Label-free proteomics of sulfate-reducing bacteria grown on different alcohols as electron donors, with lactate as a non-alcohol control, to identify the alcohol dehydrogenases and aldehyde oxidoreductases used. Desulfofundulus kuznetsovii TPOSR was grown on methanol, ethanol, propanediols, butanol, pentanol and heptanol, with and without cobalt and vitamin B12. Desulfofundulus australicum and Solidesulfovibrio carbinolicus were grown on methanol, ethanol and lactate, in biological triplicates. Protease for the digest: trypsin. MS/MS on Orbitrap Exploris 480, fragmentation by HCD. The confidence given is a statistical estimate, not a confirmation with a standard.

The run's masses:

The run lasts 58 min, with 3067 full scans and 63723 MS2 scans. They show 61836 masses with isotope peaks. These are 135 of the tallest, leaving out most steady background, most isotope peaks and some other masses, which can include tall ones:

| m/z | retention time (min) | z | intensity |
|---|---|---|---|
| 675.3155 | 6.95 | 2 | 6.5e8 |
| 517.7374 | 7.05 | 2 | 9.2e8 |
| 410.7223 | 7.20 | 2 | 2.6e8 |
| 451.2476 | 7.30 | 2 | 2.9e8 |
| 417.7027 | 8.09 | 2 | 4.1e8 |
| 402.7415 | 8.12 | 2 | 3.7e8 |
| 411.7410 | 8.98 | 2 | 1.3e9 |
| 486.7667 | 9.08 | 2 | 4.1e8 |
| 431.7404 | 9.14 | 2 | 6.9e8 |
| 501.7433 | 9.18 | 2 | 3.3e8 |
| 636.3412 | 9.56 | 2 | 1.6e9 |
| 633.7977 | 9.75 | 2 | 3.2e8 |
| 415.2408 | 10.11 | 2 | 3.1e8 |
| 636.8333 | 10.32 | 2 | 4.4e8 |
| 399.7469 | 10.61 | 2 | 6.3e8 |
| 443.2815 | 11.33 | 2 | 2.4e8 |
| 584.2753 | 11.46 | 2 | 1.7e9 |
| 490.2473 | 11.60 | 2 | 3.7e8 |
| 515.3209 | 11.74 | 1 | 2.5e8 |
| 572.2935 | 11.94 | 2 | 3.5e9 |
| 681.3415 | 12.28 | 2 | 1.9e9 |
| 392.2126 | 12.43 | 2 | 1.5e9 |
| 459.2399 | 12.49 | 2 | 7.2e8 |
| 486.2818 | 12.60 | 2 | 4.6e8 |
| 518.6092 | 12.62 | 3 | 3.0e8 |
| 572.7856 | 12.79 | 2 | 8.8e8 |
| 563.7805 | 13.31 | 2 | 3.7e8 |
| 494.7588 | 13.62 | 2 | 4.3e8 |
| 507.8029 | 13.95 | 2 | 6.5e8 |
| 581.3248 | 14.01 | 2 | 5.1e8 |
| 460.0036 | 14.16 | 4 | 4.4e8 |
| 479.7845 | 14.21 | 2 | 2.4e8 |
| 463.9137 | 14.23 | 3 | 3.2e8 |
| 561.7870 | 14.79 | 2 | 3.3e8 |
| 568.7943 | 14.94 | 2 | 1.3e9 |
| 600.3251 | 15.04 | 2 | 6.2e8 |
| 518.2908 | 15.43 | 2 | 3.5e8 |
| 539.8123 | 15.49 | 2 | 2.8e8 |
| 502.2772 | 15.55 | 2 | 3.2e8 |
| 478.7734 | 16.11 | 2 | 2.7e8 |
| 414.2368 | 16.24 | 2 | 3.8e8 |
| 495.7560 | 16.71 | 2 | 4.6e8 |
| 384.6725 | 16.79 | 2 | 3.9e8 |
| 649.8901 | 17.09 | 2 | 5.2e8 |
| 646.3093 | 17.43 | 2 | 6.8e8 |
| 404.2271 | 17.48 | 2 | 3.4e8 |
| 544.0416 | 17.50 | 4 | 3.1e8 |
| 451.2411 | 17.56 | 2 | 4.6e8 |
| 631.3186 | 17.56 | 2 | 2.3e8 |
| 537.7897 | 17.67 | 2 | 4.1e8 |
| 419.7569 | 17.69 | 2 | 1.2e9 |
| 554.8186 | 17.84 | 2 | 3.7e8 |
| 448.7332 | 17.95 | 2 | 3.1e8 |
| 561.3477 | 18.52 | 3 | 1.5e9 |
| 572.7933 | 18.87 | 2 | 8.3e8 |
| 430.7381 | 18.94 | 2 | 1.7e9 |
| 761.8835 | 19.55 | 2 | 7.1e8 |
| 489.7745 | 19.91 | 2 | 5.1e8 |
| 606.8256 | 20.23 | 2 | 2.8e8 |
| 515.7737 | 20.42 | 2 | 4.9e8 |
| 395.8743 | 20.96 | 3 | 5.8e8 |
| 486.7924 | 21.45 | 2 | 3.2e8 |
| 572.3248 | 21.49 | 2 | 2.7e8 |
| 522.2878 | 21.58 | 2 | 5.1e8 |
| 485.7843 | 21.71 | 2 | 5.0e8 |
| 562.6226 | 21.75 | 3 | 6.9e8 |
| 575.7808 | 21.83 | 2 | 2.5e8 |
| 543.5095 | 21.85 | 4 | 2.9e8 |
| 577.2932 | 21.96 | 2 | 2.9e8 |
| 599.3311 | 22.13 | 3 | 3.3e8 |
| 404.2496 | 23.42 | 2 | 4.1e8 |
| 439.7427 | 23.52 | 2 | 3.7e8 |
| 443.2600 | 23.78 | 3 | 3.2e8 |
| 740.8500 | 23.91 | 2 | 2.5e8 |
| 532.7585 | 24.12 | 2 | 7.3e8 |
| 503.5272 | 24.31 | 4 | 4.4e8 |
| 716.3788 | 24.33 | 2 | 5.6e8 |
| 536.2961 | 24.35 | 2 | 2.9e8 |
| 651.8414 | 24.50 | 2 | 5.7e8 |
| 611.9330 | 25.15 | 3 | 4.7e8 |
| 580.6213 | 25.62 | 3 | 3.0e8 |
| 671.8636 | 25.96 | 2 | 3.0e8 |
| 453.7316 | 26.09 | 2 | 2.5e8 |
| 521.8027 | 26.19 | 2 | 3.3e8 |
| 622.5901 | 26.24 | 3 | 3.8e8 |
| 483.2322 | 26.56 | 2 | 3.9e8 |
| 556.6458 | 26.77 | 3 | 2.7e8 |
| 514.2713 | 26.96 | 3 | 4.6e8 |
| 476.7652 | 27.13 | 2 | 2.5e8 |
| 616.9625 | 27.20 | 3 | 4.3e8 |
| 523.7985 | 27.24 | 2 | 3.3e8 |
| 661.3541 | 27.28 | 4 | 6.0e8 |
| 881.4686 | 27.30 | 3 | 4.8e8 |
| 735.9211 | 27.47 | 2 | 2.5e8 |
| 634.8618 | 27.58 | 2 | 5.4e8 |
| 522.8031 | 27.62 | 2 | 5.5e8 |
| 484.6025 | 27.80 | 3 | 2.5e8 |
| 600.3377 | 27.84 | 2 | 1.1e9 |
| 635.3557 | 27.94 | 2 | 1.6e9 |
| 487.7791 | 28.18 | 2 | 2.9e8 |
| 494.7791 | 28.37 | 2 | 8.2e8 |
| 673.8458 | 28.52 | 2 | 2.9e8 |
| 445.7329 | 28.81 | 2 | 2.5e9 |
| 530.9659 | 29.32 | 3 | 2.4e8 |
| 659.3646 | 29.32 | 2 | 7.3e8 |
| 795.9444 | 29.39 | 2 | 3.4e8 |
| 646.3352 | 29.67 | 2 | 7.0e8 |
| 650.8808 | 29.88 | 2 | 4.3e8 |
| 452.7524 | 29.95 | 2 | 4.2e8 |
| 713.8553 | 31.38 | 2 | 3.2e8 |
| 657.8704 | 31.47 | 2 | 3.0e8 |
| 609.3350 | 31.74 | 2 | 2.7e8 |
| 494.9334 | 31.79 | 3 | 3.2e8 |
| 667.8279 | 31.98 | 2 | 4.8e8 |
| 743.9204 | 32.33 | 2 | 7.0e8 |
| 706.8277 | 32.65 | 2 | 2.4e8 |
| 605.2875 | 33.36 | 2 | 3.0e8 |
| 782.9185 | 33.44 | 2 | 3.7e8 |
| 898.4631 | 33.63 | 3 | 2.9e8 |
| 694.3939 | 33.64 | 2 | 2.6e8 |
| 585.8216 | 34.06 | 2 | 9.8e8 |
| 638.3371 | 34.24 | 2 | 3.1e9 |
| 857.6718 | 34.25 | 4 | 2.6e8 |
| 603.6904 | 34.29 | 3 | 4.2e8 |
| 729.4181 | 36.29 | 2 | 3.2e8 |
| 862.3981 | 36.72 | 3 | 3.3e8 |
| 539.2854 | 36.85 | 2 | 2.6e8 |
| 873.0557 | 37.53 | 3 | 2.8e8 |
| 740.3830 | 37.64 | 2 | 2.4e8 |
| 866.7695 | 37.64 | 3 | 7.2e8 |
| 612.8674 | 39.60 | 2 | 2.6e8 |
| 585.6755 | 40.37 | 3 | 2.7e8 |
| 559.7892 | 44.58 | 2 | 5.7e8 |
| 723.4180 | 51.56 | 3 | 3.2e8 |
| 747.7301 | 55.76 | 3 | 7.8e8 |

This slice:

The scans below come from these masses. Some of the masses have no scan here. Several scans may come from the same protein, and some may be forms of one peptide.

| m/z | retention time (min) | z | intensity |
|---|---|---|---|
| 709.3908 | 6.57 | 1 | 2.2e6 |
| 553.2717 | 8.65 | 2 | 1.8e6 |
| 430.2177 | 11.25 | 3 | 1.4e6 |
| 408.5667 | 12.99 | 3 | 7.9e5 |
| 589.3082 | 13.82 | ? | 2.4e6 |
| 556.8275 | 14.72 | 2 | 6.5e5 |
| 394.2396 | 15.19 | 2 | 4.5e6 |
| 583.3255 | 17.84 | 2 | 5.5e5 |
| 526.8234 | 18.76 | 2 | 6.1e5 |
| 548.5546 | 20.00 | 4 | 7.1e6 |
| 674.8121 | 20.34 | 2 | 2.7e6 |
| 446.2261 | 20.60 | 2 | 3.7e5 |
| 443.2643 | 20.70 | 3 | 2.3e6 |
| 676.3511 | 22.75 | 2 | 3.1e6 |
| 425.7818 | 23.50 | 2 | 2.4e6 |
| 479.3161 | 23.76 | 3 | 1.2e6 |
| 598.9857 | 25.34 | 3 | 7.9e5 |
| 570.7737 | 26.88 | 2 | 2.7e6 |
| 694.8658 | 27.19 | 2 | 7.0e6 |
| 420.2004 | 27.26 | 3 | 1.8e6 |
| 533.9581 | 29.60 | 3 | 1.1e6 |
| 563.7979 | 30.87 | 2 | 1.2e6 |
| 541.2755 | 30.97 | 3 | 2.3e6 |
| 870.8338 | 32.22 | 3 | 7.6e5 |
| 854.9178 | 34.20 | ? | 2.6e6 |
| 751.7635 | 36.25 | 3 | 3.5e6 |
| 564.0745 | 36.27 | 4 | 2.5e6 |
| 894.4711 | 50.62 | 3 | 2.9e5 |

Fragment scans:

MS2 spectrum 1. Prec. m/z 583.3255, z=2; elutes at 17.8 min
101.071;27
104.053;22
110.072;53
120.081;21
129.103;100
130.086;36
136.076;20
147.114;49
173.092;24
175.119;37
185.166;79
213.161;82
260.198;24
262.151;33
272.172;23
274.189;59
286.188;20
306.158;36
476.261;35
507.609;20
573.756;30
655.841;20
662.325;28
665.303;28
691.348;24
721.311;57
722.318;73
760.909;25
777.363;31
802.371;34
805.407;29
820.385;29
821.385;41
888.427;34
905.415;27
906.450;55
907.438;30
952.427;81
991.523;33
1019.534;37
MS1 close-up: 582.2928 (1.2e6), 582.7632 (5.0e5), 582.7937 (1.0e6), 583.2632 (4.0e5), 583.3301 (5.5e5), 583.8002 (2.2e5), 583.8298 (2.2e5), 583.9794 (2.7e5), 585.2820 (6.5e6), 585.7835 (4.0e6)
Fragment ions: 147.114 y1 +K, 260.198 y2 +L, 805.407 b7, 906.450 b8 +T, 1019.534 b9 +L, 129.103 y1-H2O, 130.086 y1-NH3, 888.427 b8-H2O, 104.053 M immonium, 136.076 Y immonium
Interpretation: TMGRPYVTLK
Est. probability: 0.75
Competing matches: none of these - 0.25

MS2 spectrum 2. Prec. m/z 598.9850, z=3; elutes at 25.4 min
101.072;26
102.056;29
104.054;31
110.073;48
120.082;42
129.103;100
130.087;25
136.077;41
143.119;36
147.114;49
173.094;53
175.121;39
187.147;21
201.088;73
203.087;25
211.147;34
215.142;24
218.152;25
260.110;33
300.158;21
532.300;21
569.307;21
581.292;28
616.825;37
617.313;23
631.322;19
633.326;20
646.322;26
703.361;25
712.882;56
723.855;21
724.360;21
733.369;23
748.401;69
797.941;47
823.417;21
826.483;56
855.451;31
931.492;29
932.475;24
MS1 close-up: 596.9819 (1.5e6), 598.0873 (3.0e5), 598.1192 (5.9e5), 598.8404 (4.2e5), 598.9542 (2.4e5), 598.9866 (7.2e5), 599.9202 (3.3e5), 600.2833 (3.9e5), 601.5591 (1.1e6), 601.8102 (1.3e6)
Fragment ions: 147.114 y1 +K, 218.152 y2 +A, 712.882 y12(2+), 748.401 y13(2+) +A, 797.941 y14(2+) +V, 201.088 b2 +AE, 300.158 b3 +V, 581.292 b10(2+), 129.103 y1-H2O, 130.087 y1-NH3, 723.855 b13-H2O(2+), 173.094 a2, 102.056 E immonium, 104.054 M immonium, 110.073 H immonium, 724.360 b13-H2O(2+) iso1
Interpretation: AEVAHRPWVDAMTIAK
Est. probability: 0.90

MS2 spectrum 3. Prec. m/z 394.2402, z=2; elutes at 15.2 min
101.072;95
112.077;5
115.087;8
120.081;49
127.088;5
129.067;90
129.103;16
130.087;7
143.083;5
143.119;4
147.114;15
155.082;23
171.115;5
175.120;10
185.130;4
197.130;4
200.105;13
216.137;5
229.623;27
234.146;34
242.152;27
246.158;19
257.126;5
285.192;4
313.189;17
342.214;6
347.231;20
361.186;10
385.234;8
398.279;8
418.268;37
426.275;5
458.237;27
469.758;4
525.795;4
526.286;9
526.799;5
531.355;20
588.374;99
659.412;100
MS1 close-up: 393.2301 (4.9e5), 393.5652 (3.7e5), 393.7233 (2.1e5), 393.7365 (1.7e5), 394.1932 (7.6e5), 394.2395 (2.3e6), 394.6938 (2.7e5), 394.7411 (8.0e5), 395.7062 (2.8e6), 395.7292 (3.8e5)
Fragment ions: 147.114 y1 +K, 234.146 y2 +S, 347.231 y3 +L, 418.268 y4 +A, 531.355 y5 +L, 588.374 y6 +G, 659.412 y7 +A, 129.067 b2 +GA, 200.105 b3 +A, 257.126 b4 +G, 129.103 y1-H2O, 130.087 y1-NH3, 216.137 y2-H2O, 101.072 a2, 385.234 parent-H2O(2+), 115.087 int. AA-CO, 143.083 int. AA, 143.119 int. GL-CO, 171.115 int. GL, 185.130 int. LA, 242.152 int. AGL, 313.189 int. AAGL
Interpretation: GAAGLALSK
Est. probability: 0.99

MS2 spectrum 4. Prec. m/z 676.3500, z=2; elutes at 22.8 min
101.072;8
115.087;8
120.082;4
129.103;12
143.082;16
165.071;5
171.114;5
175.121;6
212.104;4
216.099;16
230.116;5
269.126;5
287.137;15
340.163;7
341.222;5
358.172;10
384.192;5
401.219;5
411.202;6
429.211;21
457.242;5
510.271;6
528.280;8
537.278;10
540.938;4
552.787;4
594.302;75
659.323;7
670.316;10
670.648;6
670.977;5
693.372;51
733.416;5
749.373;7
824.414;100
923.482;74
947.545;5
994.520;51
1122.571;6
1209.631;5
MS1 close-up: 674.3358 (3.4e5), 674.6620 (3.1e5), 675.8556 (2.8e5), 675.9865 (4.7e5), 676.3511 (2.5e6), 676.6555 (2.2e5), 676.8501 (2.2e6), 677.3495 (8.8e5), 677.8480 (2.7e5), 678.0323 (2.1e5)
Fragment ions: 175.121 y1 +R, 537.278 y5, 594.302 y6 +G, 693.372 y7 +V, 824.414 y8 +M, 923.482 y9 +V, 994.520 y10 +A, 1122.571 y11 +Q, 143.082 b2 +AA, 230.116 b3 +S, 358.172 b4 +Q, 429.211 b5 +A, 528.280 b6 +V, 659.323 b7 +M, 552.787 y11-H2O(2+), 212.104 b3-H2O, 340.163 b4-H2O, 411.202 b5-H2O, 510.271 b6-H2O, 115.087 a2, 401.219 a5, 171.114 int. AV, 216.099 int. SQ, 269.126 int. ASQ-H2O, 287.137 int. ASQ, 101.072 Q immonium, 120.082 F immonium
Interpretation: AASQAVMVGGGTFR
Est. probability: 0.99

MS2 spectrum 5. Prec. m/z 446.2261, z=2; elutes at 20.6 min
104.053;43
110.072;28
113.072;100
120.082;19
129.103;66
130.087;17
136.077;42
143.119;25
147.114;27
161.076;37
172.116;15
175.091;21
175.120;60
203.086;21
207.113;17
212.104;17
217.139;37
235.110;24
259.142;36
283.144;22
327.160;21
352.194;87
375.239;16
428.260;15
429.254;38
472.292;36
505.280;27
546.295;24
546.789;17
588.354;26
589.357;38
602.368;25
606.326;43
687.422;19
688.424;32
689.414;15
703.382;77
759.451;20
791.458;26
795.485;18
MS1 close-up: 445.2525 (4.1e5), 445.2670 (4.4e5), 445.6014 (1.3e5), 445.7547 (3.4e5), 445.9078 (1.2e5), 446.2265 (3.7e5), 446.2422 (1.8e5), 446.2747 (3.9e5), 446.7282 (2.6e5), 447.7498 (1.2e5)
Fragment ions: 147.114 y1 +K, 505.280 y4 +TAW, 606.326 y5 +T, 703.382 y6 +P, 352.194 y6(2+), 129.103 y1-H2O, 130.087 y1-NH3, 161.076 a2, 104.053 M immonium
Interpretation: GMPTTAWK
Est. probability: 0.98

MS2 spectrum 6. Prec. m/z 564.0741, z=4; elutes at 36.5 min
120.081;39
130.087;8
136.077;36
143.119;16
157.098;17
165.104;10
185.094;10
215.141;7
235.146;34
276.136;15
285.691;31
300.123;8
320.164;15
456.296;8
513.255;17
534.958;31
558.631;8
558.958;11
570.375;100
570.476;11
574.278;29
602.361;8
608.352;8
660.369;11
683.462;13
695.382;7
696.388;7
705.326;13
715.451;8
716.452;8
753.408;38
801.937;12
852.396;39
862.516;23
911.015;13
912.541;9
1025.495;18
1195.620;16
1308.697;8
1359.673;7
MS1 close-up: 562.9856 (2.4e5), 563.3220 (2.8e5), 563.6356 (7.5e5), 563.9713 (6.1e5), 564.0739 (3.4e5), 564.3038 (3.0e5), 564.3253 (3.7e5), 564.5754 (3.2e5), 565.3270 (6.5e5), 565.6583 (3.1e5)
Fragment ions: 570.375 y5, 285.691 y5(2+), 683.462 y6 +L, 456.296 y8(2+) +DL, 911.015 y16(2+), 320.164 b3 +VYG, 235.146 a2, 136.077 Y immonium
Interpretation: VYGLPLRDEGELDLLPGLKR
Est. probability: 0.90
Looks chimeric with: SPDADELVFLDRLAK (3+, m/z 563.64): 185.094 b2, 300.123 b3, 602.361 y5, 715.451 y6, 862.516 y7

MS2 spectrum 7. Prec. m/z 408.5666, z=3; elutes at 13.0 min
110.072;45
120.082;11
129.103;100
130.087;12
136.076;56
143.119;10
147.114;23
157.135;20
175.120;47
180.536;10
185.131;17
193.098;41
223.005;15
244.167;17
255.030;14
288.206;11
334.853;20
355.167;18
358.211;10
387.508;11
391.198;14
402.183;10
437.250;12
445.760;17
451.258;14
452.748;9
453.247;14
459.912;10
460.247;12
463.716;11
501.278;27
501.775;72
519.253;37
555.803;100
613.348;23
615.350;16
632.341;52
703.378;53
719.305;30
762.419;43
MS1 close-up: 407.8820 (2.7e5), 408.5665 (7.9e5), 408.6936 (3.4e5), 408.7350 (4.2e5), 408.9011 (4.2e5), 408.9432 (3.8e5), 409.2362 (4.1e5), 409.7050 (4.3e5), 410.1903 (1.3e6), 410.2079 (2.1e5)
Fragment ions: 147.114 y1 +K, 244.167 y2 +P, 358.211 y3 +N, 615.350 y5 +EK, 762.419 y6 +F, 445.760 y7(2+) +K, 555.803 y9(2+) +GY, 129.103 y1-H2O, 130.087 y1-NH3, 437.250 y7-NH3(2+), 143.119 a2, 120.082 F immonium, 136.076 Y immonium
Interpretation: LGYKFEKNPK
Est. probability: 0.99

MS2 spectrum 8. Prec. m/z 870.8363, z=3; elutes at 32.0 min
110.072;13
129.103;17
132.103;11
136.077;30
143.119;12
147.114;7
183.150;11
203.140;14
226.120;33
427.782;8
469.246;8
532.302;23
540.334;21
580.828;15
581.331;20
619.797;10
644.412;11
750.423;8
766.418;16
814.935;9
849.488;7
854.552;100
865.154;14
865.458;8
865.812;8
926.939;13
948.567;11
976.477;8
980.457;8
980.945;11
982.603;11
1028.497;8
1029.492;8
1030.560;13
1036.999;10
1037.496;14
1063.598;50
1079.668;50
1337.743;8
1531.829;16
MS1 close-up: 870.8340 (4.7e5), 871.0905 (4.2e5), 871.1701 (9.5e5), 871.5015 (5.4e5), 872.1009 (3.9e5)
Fragment ions: 644.412 y6, 854.552 y8 +PL, 427.782 y8(2+), 982.603 y9 +Q, 1079.668 y10 +P, 540.334 y10(2+), 1337.743 y13 +SGN, 750.423 b6, 849.488 b7 +V, 948.567 b8 +V, 1063.598 b9 +D, 532.302 b9(2+), 580.828 b10(2+) +P, 1531.829 b14, 766.418 b14(2+), 814.935 b15(2+) +P, 865.154 parent-NH3(3+), 226.120 int. PQ, 469.246 int. PLSGN, 110.072 H immonium, 581.331 b10(2+) iso1
Interpretation: LTHRLEVVDPLSGNPQPLAVVVTR
Est. probability: 0.90

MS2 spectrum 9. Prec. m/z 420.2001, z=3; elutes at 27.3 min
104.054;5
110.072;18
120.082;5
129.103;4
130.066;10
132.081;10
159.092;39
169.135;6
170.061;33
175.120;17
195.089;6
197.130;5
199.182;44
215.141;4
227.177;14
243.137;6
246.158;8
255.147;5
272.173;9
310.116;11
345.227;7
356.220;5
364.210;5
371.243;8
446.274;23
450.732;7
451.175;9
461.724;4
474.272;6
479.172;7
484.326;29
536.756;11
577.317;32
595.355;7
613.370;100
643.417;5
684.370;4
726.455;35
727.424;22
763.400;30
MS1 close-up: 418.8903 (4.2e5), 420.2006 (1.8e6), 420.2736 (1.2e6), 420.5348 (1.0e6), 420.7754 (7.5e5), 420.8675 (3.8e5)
Fragment ions: 175.120 y1 +R, 246.158 y2 +A, 345.227 y3 +V, 446.274 y4 +T, 577.317 y5 +M, 763.400 y6 +W, 450.732 y7(2+) +H, 536.756 y9(2+) +DG, 310.116 int. DGH, 104.054 M immonium, 110.072 H immonium, 159.092 W immonium
Interpretation: WDGHWMTVAR
Est. probability: 0.99

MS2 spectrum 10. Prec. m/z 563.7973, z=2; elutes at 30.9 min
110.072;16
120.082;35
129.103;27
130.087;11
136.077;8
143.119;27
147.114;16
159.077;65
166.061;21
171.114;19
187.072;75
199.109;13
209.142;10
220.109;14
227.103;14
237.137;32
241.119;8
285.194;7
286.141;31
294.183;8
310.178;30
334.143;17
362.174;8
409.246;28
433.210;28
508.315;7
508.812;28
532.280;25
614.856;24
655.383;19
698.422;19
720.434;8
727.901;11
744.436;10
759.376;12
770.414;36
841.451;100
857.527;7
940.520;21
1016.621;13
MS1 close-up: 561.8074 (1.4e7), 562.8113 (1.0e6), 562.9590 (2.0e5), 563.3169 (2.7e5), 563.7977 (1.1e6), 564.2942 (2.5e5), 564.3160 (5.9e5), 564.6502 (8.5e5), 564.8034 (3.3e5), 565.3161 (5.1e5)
Fragment ions: 147.114 y1 +K, 310.178 y2 +Y, 409.246 y3 +V, 508.315 y4 +V, 655.383 y5 +F, 770.414 y6 +D, 841.451 y7 +A, 940.520 y8 +V, 187.072 b2 +DA, 286.141 b3 +V, 129.103 y1-H2O, 130.087 y1-NH3, 159.077 a2, 143.119 int. AV-CO, 171.114 int. AV, 334.143 int. ADF, 362.174 int. DFV, 433.210 int. VADF, 120.082 F immonium, 136.077 Y immonium
Interpretation: DAVADFVVYK
Est. probability: 0.99

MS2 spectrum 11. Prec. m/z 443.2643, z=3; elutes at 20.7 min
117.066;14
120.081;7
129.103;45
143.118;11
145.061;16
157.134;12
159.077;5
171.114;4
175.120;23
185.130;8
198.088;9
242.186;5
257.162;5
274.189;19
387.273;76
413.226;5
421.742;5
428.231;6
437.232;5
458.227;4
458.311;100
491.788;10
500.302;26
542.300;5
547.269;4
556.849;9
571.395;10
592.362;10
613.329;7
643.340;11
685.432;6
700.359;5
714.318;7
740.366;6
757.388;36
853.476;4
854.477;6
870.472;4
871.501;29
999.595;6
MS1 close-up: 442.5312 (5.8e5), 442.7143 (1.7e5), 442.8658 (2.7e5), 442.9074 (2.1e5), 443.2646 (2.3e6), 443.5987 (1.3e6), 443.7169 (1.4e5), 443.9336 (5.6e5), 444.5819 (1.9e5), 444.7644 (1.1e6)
Fragment ions: 175.120 y1 +R, 274.189 y2 +V, 387.273 y3 +L, 458.311 y4 +A, 571.395 y5 +L, 685.432 y6 +N, 871.501 y8 +GE, 999.595 y9 +K, 500.302 y9(2+), 556.849 y10(2+) +L, 592.362 y11(2+) +A, 145.061 b2 +GS, 643.340 b7, 757.388 b8 +N, 870.472 b9 +L, 257.162 y2-NH3, 854.477 y8-NH3, 491.788 y9-NH3(2+), 198.088 b3-H2O, 740.366 b8-NH3, 117.066 a2, 157.134 int. AL-CO, 159.077 int. SA, 185.130 int. AL, 242.186 int. LK
Interpretation: GSALKGENLALVR
Est. probability: 0.99

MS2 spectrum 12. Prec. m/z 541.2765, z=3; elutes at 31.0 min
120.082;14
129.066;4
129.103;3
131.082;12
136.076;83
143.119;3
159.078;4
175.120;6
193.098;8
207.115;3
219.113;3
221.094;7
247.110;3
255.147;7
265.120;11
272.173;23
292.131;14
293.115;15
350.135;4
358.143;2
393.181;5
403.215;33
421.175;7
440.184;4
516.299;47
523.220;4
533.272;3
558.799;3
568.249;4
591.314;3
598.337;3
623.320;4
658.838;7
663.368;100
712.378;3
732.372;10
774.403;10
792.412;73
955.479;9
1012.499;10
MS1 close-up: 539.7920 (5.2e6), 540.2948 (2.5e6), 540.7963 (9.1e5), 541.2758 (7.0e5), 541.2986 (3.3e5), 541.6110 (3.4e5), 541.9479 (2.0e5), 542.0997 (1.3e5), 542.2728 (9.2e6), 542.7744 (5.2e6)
Fragment ions: 712.378 y5, 558.799 y8(2+) +FEK, 623.320 y9(2+) +E, 658.838 y10(2+) +A, 732.372 y11(2+) +F, 159.078 b2 +SA, 129.103 y1-H2O, 131.082 a2, 120.082 F immonium
Interpretation: SAFAEFEKFDRFK
Est. probability: 0.90
Looks chimeric with: AGYEFIMPR (2+, m/z 542.27): 129.066 b2, 175.120 y1, 272.173 y2, 292.131 b3, 403.215 y3, 421.175 b4, 516.299 y4, 663.368 y5, 792.412 y6, 955.479 y7, 1012.499 y8

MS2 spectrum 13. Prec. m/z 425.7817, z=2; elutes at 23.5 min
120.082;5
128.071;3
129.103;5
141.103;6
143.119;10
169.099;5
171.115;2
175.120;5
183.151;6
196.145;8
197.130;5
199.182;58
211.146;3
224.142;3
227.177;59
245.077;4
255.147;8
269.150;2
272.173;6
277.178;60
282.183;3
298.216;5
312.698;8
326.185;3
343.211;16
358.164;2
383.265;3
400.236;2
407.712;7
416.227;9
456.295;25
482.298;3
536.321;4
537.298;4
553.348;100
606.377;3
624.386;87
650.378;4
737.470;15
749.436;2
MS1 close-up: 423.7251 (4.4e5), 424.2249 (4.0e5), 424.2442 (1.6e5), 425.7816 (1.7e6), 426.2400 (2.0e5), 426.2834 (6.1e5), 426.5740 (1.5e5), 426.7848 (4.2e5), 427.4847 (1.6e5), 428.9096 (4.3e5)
Fragment ions: 175.120 y1 +R, 272.173 y2 +P, 343.211 y3 +A, 456.295 y4 +L, 553.348 y5 +P, 277.178 y5(2+), 624.386 y6 +A, 312.698 y6(2+), 737.470 y7 +L, 227.177 b2 +LL, 298.216 b3 +A, 255.147 y2-NH3, 326.185 y3-NH3, 536.321 y5-NH3, 199.182 a2, 141.103 int. AP-CO, 169.099 int. AP, 183.151 int. PL-CO, 211.146 int. PL, 282.183 int. LAP
Interpretation: LLAPLAPR
Est. probability: 0.99

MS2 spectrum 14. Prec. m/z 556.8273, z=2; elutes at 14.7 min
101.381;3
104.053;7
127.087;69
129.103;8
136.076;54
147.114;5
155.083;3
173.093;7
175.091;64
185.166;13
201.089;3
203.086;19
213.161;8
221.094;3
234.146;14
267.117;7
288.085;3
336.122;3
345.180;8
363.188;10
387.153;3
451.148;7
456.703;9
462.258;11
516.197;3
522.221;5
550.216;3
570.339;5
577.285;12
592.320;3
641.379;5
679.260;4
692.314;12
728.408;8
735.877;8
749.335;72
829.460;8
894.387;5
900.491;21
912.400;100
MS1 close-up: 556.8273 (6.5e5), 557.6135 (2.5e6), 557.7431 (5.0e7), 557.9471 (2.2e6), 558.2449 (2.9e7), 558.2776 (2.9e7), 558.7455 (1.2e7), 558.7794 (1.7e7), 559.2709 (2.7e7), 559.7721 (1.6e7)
Fragment ions: 570.339 y5, 641.379 y6 +A, 728.408 y7 +S, 829.460 y8 +T, 900.491 y9 +A, 213.161 b2 +LV, 185.166 a2
Interpretation: LVATSAAVQPR
Est. probability: 0.90
Looks chimeric with: AMYGDDVESK (2+, m/z 557.74): 147.114 y1, 203.086 b2, 234.146 y2, 363.188 y3, 462.258 y4, 577.285 y5, 692.314 y6, 749.335 y7, 912.400 y8

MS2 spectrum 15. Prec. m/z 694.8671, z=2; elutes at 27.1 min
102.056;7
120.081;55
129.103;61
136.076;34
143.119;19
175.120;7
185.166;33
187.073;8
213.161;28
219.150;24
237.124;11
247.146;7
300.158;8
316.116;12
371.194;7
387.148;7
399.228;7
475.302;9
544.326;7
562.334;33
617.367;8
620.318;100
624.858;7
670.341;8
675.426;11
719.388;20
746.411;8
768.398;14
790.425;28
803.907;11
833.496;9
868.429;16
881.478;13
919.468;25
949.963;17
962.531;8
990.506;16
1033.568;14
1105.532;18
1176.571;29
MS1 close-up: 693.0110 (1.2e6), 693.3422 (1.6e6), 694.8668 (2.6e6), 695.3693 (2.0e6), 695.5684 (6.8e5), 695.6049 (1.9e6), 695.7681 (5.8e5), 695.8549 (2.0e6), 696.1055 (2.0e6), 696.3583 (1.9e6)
Fragment ions: 175.120 y1 +R, 620.318 y6, 719.388 y7 +V, 790.425 y8 +A, 919.468 y9 +E, 990.506 y10 +A, 1105.532 y11 +D, 1176.571 y12 +A, 213.161 b2 +VL, 399.228 b4 +AD, 670.341 b7 +AEA, 185.166 a2, 187.073 int. AD, 300.158 int. LAD, 316.116 int. DAE, 371.194 int. LADA, 102.056 E immonium, 120.081 F immonium
Interpretation: VLADAEAVPGFSGR
Est. probability: 0.99

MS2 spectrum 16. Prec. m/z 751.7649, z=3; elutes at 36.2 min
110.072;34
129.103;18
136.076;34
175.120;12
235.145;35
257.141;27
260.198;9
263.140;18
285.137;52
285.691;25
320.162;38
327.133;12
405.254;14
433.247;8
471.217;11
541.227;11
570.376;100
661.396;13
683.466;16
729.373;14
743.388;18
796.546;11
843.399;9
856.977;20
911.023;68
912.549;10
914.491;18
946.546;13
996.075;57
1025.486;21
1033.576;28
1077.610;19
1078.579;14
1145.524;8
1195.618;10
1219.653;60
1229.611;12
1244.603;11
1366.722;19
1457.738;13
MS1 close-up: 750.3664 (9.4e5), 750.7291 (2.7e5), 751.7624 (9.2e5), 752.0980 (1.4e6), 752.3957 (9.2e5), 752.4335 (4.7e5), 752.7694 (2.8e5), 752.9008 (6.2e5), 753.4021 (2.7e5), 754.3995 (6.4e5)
Same neutral mass as scan 6, at another charge and at about the same time. Shared peaks include that scan's b3, y5, y5(2+), y6 and y16(2+).
Fragment ions: 175.120 y1 +R, 570.376 y5, 285.691 y5(2+), 683.466 y6 +L, 796.546 y7 +L, 911.023 y16(2+), 996.075 y18(2+) +GL, 1077.610 y19(2+) +Y, 263.140 b2 +VY, 320.162 b3 +G, 433.247 b4 +L, 1457.738 b13, 729.373 b13(2+), 235.145 a2, 405.254 a4, 136.076 Y immonium
Interpretation: VYGLPLRDEGELDLLPGLKR
Est. probability: 0.90
Looks chimeric with: HFWSWVTGSGVLK (2+, m/z 752.40): 260.198 y2, 285.137 b2, 471.217 b3, 661.396 y7, 843.399 b6, 946.546 y9, 1033.576 y10, 1145.524 b10, 1219.653 y11, 1366.722 y12

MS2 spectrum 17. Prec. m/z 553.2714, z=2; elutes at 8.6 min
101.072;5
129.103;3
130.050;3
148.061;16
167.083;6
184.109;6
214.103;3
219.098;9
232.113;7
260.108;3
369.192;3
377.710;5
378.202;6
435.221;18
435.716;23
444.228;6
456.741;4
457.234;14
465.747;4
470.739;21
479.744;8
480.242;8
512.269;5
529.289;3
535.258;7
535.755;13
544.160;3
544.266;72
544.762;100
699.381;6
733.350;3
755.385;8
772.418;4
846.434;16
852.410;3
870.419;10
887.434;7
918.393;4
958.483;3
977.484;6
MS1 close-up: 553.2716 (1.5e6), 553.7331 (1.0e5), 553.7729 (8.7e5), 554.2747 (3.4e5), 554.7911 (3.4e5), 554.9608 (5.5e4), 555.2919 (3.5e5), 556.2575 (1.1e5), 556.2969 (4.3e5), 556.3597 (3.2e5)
Fragment ions: 148.061 y1 +E, 219.098 y2 +A, 733.350 y6, 846.434 y7 +L, 977.484 y8 +M, 260.108 b2 +QM, 529.289 b4 +LR, 772.418 b6 +KD, 887.434 b7 +D, 444.228 b7(2+), 958.483 b8 +A, 479.744 b8(2+), 130.050 y1-H2O, 480.242 y8-H2O(2+), 512.269 b4-NH3, 755.385 b6-NH3, 377.710 b6-H2O(2+), 378.202 b6-NH3(2+), 870.419 b7-NH3, 435.221 b7-H2O(2+), 435.716 b7-NH3(2+), 470.739 b8-H2O(2+), 101.072 a1, 232.113 a2, 544.266 parent-H2O(2+), 544.762 parent-NH3(2+)
Interpretation: QMLRKDDAE
Est. probability: 0.99

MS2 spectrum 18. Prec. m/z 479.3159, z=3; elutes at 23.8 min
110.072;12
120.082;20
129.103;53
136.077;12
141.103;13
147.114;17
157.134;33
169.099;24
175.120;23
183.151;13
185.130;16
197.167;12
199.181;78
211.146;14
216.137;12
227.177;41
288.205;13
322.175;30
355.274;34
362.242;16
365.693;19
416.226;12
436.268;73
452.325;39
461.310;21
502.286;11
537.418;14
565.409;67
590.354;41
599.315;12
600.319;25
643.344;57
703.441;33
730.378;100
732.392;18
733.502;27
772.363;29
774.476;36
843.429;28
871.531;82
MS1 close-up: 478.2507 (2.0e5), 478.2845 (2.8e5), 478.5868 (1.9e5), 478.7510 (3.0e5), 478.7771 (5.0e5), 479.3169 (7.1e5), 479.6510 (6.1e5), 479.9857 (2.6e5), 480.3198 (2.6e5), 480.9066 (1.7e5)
Fragment ions: 147.114 y1 +K, 362.242 y3 +SK, 461.310 y4 +V, 590.354 y5 +E, 703.441 y6 +I, 774.476 y7 +A, 871.531 y8 +P, 436.268 y8(2+), 355.274 b3 +KIL, 452.325 b4 +P, 565.409 b5 +I, 733.502 b7 +PA, 129.103 y1-H2O, 537.418 a5
Interpretation: KILPIPAIEVSKK
Est. probability: 0.99

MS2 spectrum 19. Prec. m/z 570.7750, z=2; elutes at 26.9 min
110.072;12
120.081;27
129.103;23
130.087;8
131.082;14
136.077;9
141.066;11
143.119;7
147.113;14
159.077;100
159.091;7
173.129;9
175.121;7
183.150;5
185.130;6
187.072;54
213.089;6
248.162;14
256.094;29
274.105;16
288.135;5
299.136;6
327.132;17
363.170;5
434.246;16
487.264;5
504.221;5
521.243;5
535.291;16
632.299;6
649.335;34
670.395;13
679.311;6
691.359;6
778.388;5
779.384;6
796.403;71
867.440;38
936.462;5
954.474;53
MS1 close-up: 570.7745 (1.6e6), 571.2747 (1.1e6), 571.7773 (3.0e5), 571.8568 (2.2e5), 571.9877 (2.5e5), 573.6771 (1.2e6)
Fragment ions: 147.113 y1 +K, 248.162 y2 +T, 434.246 y3 +W, 535.291 y4 +T, 649.335 y5 +N, 796.403 y6 +F, 867.440 y7 +A, 954.474 y8 +S, 187.072 b2 +DA, 274.105 b3 +S, 129.103 y1-H2O, 130.087 y1-NH3, 778.388 y6-H2O, 779.384 y6-NH3, 936.462 y8-H2O, 256.094 b3-H2O, 327.132 b4-H2O, 159.077 a2, 288.135 int. TW, 363.170 int. FNT, 120.081 F immonium, 159.091 W immonium
Interpretation: DASAFNTWTK
Est. probability: 0.99

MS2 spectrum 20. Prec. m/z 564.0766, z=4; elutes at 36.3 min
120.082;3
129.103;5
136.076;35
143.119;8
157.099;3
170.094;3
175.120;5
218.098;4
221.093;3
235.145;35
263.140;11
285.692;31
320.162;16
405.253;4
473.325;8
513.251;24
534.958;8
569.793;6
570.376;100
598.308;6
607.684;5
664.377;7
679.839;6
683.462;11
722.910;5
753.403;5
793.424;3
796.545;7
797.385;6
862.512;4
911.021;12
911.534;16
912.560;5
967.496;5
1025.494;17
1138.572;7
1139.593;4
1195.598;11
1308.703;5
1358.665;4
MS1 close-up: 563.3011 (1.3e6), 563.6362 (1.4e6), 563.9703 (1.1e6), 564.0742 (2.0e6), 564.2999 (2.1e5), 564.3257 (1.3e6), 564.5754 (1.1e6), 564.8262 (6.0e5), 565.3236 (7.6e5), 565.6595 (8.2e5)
Same neutral mass as scan 16, at another charge and at about the same time. Shared peaks include scan 16's b2, b3, y1, y5, y5(2+), y6, y7 and y16(2+).
Fragment ions: 175.120 y1 +R, 473.325 y4 +GLK, 570.376 y5 +P, 285.692 y5(2+), 683.462 y6 +L, 796.545 y7 +L, 911.021 y16(2+), 607.684 y16(3+), 263.140 b2 +VY, 320.162 b3 +G, 235.145 a2, 221.093 int. YG, 136.076 Y immonium
Interpretation: VYGLPLRDEGELDLLPGLKR
Est. probability: 0.90

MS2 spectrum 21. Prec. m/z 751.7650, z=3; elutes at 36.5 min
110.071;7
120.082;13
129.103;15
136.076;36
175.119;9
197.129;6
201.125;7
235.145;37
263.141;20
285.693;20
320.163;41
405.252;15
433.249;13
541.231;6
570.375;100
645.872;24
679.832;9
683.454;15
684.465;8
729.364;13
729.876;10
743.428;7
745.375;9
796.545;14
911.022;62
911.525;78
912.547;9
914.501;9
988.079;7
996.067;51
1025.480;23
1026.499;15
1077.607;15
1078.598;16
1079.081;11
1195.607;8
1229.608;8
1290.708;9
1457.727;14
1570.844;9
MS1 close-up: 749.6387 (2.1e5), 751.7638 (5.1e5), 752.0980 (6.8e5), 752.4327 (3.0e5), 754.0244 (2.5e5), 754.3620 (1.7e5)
Same precursor as scan 16 and at about the same time. Shared peaks include scan 16's y1, y5, y5(2+), y6, y7, y16(2+), y18(2+) and y19(2+).
Fragment ions: 175.119 y1 +R, 570.375 y5, 285.693 y5(2+), 683.454 y6 +L, 796.545 y7 +L, 911.022 y16(2+), 996.067 y18(2+) +GL, 1077.607 y19(2+) +Y, 263.141 b2 +VY, 320.163 b3 +G, 433.249 b4 +L, 914.501 b8, 1229.608 b11 +EGE, 1457.727 b13 +LD, 729.364 b13(2+), 1570.844 b14 +L, 235.145 a2, 405.252 a4, 136.076 Y immonium, 911.525 y16(2+) iso1
Interpretation: VYGLPLRDEGELDLLPGLKR
Est. probability: 0.99

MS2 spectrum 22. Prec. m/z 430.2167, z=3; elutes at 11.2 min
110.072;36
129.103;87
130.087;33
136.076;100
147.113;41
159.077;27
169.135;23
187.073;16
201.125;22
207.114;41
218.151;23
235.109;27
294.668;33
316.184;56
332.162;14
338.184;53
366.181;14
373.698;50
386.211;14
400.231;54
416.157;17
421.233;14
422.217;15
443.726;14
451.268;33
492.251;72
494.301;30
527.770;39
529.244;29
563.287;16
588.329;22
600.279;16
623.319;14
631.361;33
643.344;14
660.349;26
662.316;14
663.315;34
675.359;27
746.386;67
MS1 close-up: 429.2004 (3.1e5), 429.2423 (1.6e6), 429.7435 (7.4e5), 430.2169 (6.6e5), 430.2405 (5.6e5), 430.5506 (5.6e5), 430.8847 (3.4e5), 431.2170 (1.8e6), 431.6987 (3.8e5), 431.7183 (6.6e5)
Fragment ions: 400.231 y4, 643.344 y6 +KD, 386.211 y8(2+) +GA, 443.726 y9(2+) +D, 492.251 y10(2+) +P, 527.770 y11(2+) +A, 563.287 y12(2+) +A, 235.109 b2 +YA, 529.244 b11(2+), 207.114 a2, 136.076 Y immonium
Interpretation: YAAPDGAKDPAGR
Est. probability: 0.99
Looks chimeric with: IDHYLAK (2+, m/z 430.24): 147.113 y1, 218.151 y2, 366.181 b3, 494.301 y4, 631.361 y5, 746.386 y6

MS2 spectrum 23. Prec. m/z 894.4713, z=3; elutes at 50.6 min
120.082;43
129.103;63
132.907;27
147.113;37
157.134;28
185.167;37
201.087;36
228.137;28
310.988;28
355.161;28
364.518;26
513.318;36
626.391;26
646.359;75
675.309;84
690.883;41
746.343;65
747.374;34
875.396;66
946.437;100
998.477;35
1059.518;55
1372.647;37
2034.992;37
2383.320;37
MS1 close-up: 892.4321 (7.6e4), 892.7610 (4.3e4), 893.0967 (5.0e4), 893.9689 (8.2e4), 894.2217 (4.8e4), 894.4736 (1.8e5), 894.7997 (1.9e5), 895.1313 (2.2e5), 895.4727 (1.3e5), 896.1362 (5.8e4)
Fragment ions: 675.309 y6, 746.343 y7 +A, 875.396 y8 +E, 946.437 y9 +A, 1059.518 y10 +I, 1372.647 y13 +AEI
Interpretation: ILLAGEGGQGVQSVAEIIAEAANEEGR
Est. probability: 0.30
Competing matches: ILLAGEGGQGVQSVAEILAEAANEEGR - 0.30; none of these - 0.40
The I/L forms fit the peaks equally well.

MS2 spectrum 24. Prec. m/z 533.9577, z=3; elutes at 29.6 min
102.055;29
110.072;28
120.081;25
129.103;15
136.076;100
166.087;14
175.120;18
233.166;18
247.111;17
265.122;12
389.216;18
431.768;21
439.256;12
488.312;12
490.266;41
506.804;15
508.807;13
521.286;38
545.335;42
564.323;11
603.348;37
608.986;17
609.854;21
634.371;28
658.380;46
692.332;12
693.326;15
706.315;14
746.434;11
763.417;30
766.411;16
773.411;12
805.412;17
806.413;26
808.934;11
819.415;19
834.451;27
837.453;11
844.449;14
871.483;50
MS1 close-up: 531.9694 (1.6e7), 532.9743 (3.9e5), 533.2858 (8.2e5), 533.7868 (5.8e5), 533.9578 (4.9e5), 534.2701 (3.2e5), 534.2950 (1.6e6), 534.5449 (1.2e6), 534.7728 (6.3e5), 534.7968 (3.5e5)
Fragment ions: 389.216 y4, 490.266 y5 +T, 603.348 y6 +L, 766.411 y7 +Y, 837.453 y8 +A, 521.286 b6, 634.371 b7 +L, 763.417 b8 +E, 834.451 b9 +A, 129.103 y1-H2O, 102.055 E immonium, 110.072 H immonium, 136.076 Y immonium
Interpretation: HVGAVGLEAYLTGQGK
Est. probability: 0.90

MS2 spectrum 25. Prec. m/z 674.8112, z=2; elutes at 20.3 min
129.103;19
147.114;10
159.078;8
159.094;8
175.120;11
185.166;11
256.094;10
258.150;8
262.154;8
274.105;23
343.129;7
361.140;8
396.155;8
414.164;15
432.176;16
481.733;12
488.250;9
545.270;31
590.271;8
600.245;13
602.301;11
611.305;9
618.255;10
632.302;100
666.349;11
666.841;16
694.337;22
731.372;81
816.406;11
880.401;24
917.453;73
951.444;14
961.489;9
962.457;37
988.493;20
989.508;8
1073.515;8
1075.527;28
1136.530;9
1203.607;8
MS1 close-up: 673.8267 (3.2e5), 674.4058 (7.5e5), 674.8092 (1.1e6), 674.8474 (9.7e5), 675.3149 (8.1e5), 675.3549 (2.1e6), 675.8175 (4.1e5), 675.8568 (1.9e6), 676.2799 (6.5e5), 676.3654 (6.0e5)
Fragment ions: 175.120 y1 +R, 262.154 y2 +S, 488.250 y4 +PE, 545.270 y5 +G, 632.302 y6 +S, 731.372 y7 +V, 917.453 y8 +W, 988.493 y9 +A, 1075.527 y10 +S, 159.078 b2 +TG, 274.105 b3 +D, 361.140 b4 +S, 432.176 b5 +A, 618.255 b6 +W, 256.094 b3-H2O, 343.129 b4-H2O, 414.164 b5-H2O, 600.245 b6-H2O, 159.094 W immonium
Interpretation: TGDSAWVSGPESR
Est. probability: 0.99

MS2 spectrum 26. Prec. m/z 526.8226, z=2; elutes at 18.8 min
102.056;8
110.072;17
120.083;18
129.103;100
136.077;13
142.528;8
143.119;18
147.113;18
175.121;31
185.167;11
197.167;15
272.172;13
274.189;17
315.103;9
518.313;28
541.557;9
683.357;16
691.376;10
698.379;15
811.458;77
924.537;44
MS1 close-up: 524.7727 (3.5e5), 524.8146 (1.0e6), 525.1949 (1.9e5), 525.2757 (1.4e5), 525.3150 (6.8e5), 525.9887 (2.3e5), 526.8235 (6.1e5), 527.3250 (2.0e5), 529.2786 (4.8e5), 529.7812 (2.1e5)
Fragment ions: -
Interpretation: not identified

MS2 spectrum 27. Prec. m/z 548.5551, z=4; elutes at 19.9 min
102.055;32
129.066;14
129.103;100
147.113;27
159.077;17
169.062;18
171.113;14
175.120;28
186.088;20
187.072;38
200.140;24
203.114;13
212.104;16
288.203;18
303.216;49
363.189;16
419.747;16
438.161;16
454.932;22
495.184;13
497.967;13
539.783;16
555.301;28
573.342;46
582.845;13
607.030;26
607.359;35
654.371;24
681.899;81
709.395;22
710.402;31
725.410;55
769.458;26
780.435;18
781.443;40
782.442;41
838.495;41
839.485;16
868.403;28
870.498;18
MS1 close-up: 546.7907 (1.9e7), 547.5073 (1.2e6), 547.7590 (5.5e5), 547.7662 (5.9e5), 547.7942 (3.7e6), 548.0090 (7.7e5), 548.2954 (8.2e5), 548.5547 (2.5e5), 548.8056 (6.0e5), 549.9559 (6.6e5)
Fragment ions: 175.120 y1 +R, 303.216 y2 +K, 555.301 y4 +HD, 654.371 y5 +V, 725.410 y6 +A, 838.495 y7 +L, 419.747 y7(2+), 582.845 y11(2+), 681.899 y13(2+) +PT, 454.932 y13(3+), 573.342 y17(3+), 607.030 y18(3+) +T, 187.072 b2 +EG, 169.062 b2-H2O, 102.055 a1, 159.077 a2, 171.113 int. VA, 200.140 int. AK, 607.359 y18(3+) iso1
Interpretation: EGGETGVAKPTAAAILAVHDKR
Est. probability: 0.99

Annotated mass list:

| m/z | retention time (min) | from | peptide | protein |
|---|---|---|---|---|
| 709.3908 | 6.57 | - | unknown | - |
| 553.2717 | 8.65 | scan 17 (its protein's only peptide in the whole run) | QMLRKDDAE | rpmF (rests on one peptide) |
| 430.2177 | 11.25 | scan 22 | YAAPDGAKDPAGR | Cytochrome C (A0A4P6HHI8) |
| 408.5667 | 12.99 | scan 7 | LGYKFEKNPK | a variant or close relative of 2-oxoglutarate ferredoxin oxidoreductase subunit gamma (A0A1M4Z9S7) |
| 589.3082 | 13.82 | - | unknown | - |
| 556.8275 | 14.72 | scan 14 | LVATSAAVQPR | Cytochrome C (A0A4P6HHI8) |
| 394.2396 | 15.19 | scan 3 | GAAGLALSK | ribD |
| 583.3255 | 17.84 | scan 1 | TMGRPYVTLK (uncertain) | ribD, if the peptide is right |
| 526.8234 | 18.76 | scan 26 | unknown | - |
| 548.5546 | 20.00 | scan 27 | EGGETGVAKPTAAAILAVHDKR | Cytochrome C (A0A4P6HHI8) |
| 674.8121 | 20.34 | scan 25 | TGDSAWVSGPESR | ribD |
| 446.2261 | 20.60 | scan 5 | GMPTTAWK | Initiator Rep protein WH1 domain-containing protein (A0A4P6HQV0) |
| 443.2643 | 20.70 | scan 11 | GSALKGENLALVR | Initiator Rep protein WH1 domain-containing protein (A0A4P6HQV0) |
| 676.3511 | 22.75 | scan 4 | AASQAVMVGGGTFR | ribD |
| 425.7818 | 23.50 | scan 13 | LLAPLAPR | Cytochrome C (A0A4P6HHI8) |
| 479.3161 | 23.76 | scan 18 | KILPIPAIEVSKK | 2-oxoglutarate ferredoxin oxidoreductase subunit gamma (A0A1M4Z9S7) |
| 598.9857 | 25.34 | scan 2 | AEVAHRPWVDAMTIAK | Initiator Rep protein WH1 domain-containing protein (A0A4P6HQV0) |
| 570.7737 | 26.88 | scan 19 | DASAFNTWTK | Cytochrome C (A0A4P6HHI8) |
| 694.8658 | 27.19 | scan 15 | VLADAEAVPGFSGR | ribD |
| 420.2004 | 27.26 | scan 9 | WDGHWMTVAR | Initiator Rep protein WH1 domain-containing protein (A0A4P6HQV0) |
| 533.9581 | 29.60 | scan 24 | HVGAVGLEAYLTGQGK | Cytochrome C (A0A4P6HHI8) |
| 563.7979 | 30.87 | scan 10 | DAVADFVVYK | ribD |
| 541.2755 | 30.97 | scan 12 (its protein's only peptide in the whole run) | SAFAEFEKFDRFK | Uncharacterized protein (A0A4P6HGW8) (rests on one peptide) |
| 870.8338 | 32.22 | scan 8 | LTHRLEVVDPLSGNPQPLAVVVTR | ribD |
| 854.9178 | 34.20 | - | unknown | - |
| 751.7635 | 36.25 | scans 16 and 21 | VYGLPLRDEGELDLLPGLKR | ribD |
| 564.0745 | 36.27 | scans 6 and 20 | VYGLPLRDEGELDLLPGLKR | ribD |
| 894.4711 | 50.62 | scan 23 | ILLAGEGGQGVQSVAEIIAEAANEEGR (only a guess) | 2-oxoglutarate ferredoxin oxidoreductase subunit gamma (A0A1M4Z9S7), if the peptide is right |

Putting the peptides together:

- Scans 2, 5, 9 and 11: 4 peptides of Initiator Rep protein WH1 domain-containing protein (C3Y92_20640, A0A4P6HQV0, Solidesulfovibrio carbinolicus). These scans cover residues 91-106, 147-154, 263-272 and 305-317 of its 327 residues.
- Scans 3, 4, 6, 8, 10, 15, 16, 20, 21 and 25: 7 peptides of Riboflavin biosynthesis protein RibD (ribD, A0A4P6I4N3, Solidesulfovibrio carbinolicus). These scans cover residues 138-147, 170-182, 190-203, 209-232, 262-270, 275-294 and 333-346 of its 384 residues. Scan 1 may belong here too.
- Scans 7 and 18: 2 peptides of 2-oxoglutarate ferredoxin oxidoreductase subunit gamma (SAMN02745218_01540, A0A1M4Z9S7, Desulfofundulus australicus) or of its close relatives. Scan 23 may belong here too.
- Scans 13, 14, 19, 22, 24 and 27: 6 peptides of Cytochrome C (C3Y92_04105, A0A4P6HHI8, Solidesulfovibrio carbinolicus). These scans cover residues 383-398, 505-517, 613-634, 749-767 and 789-798 of its 877 residues.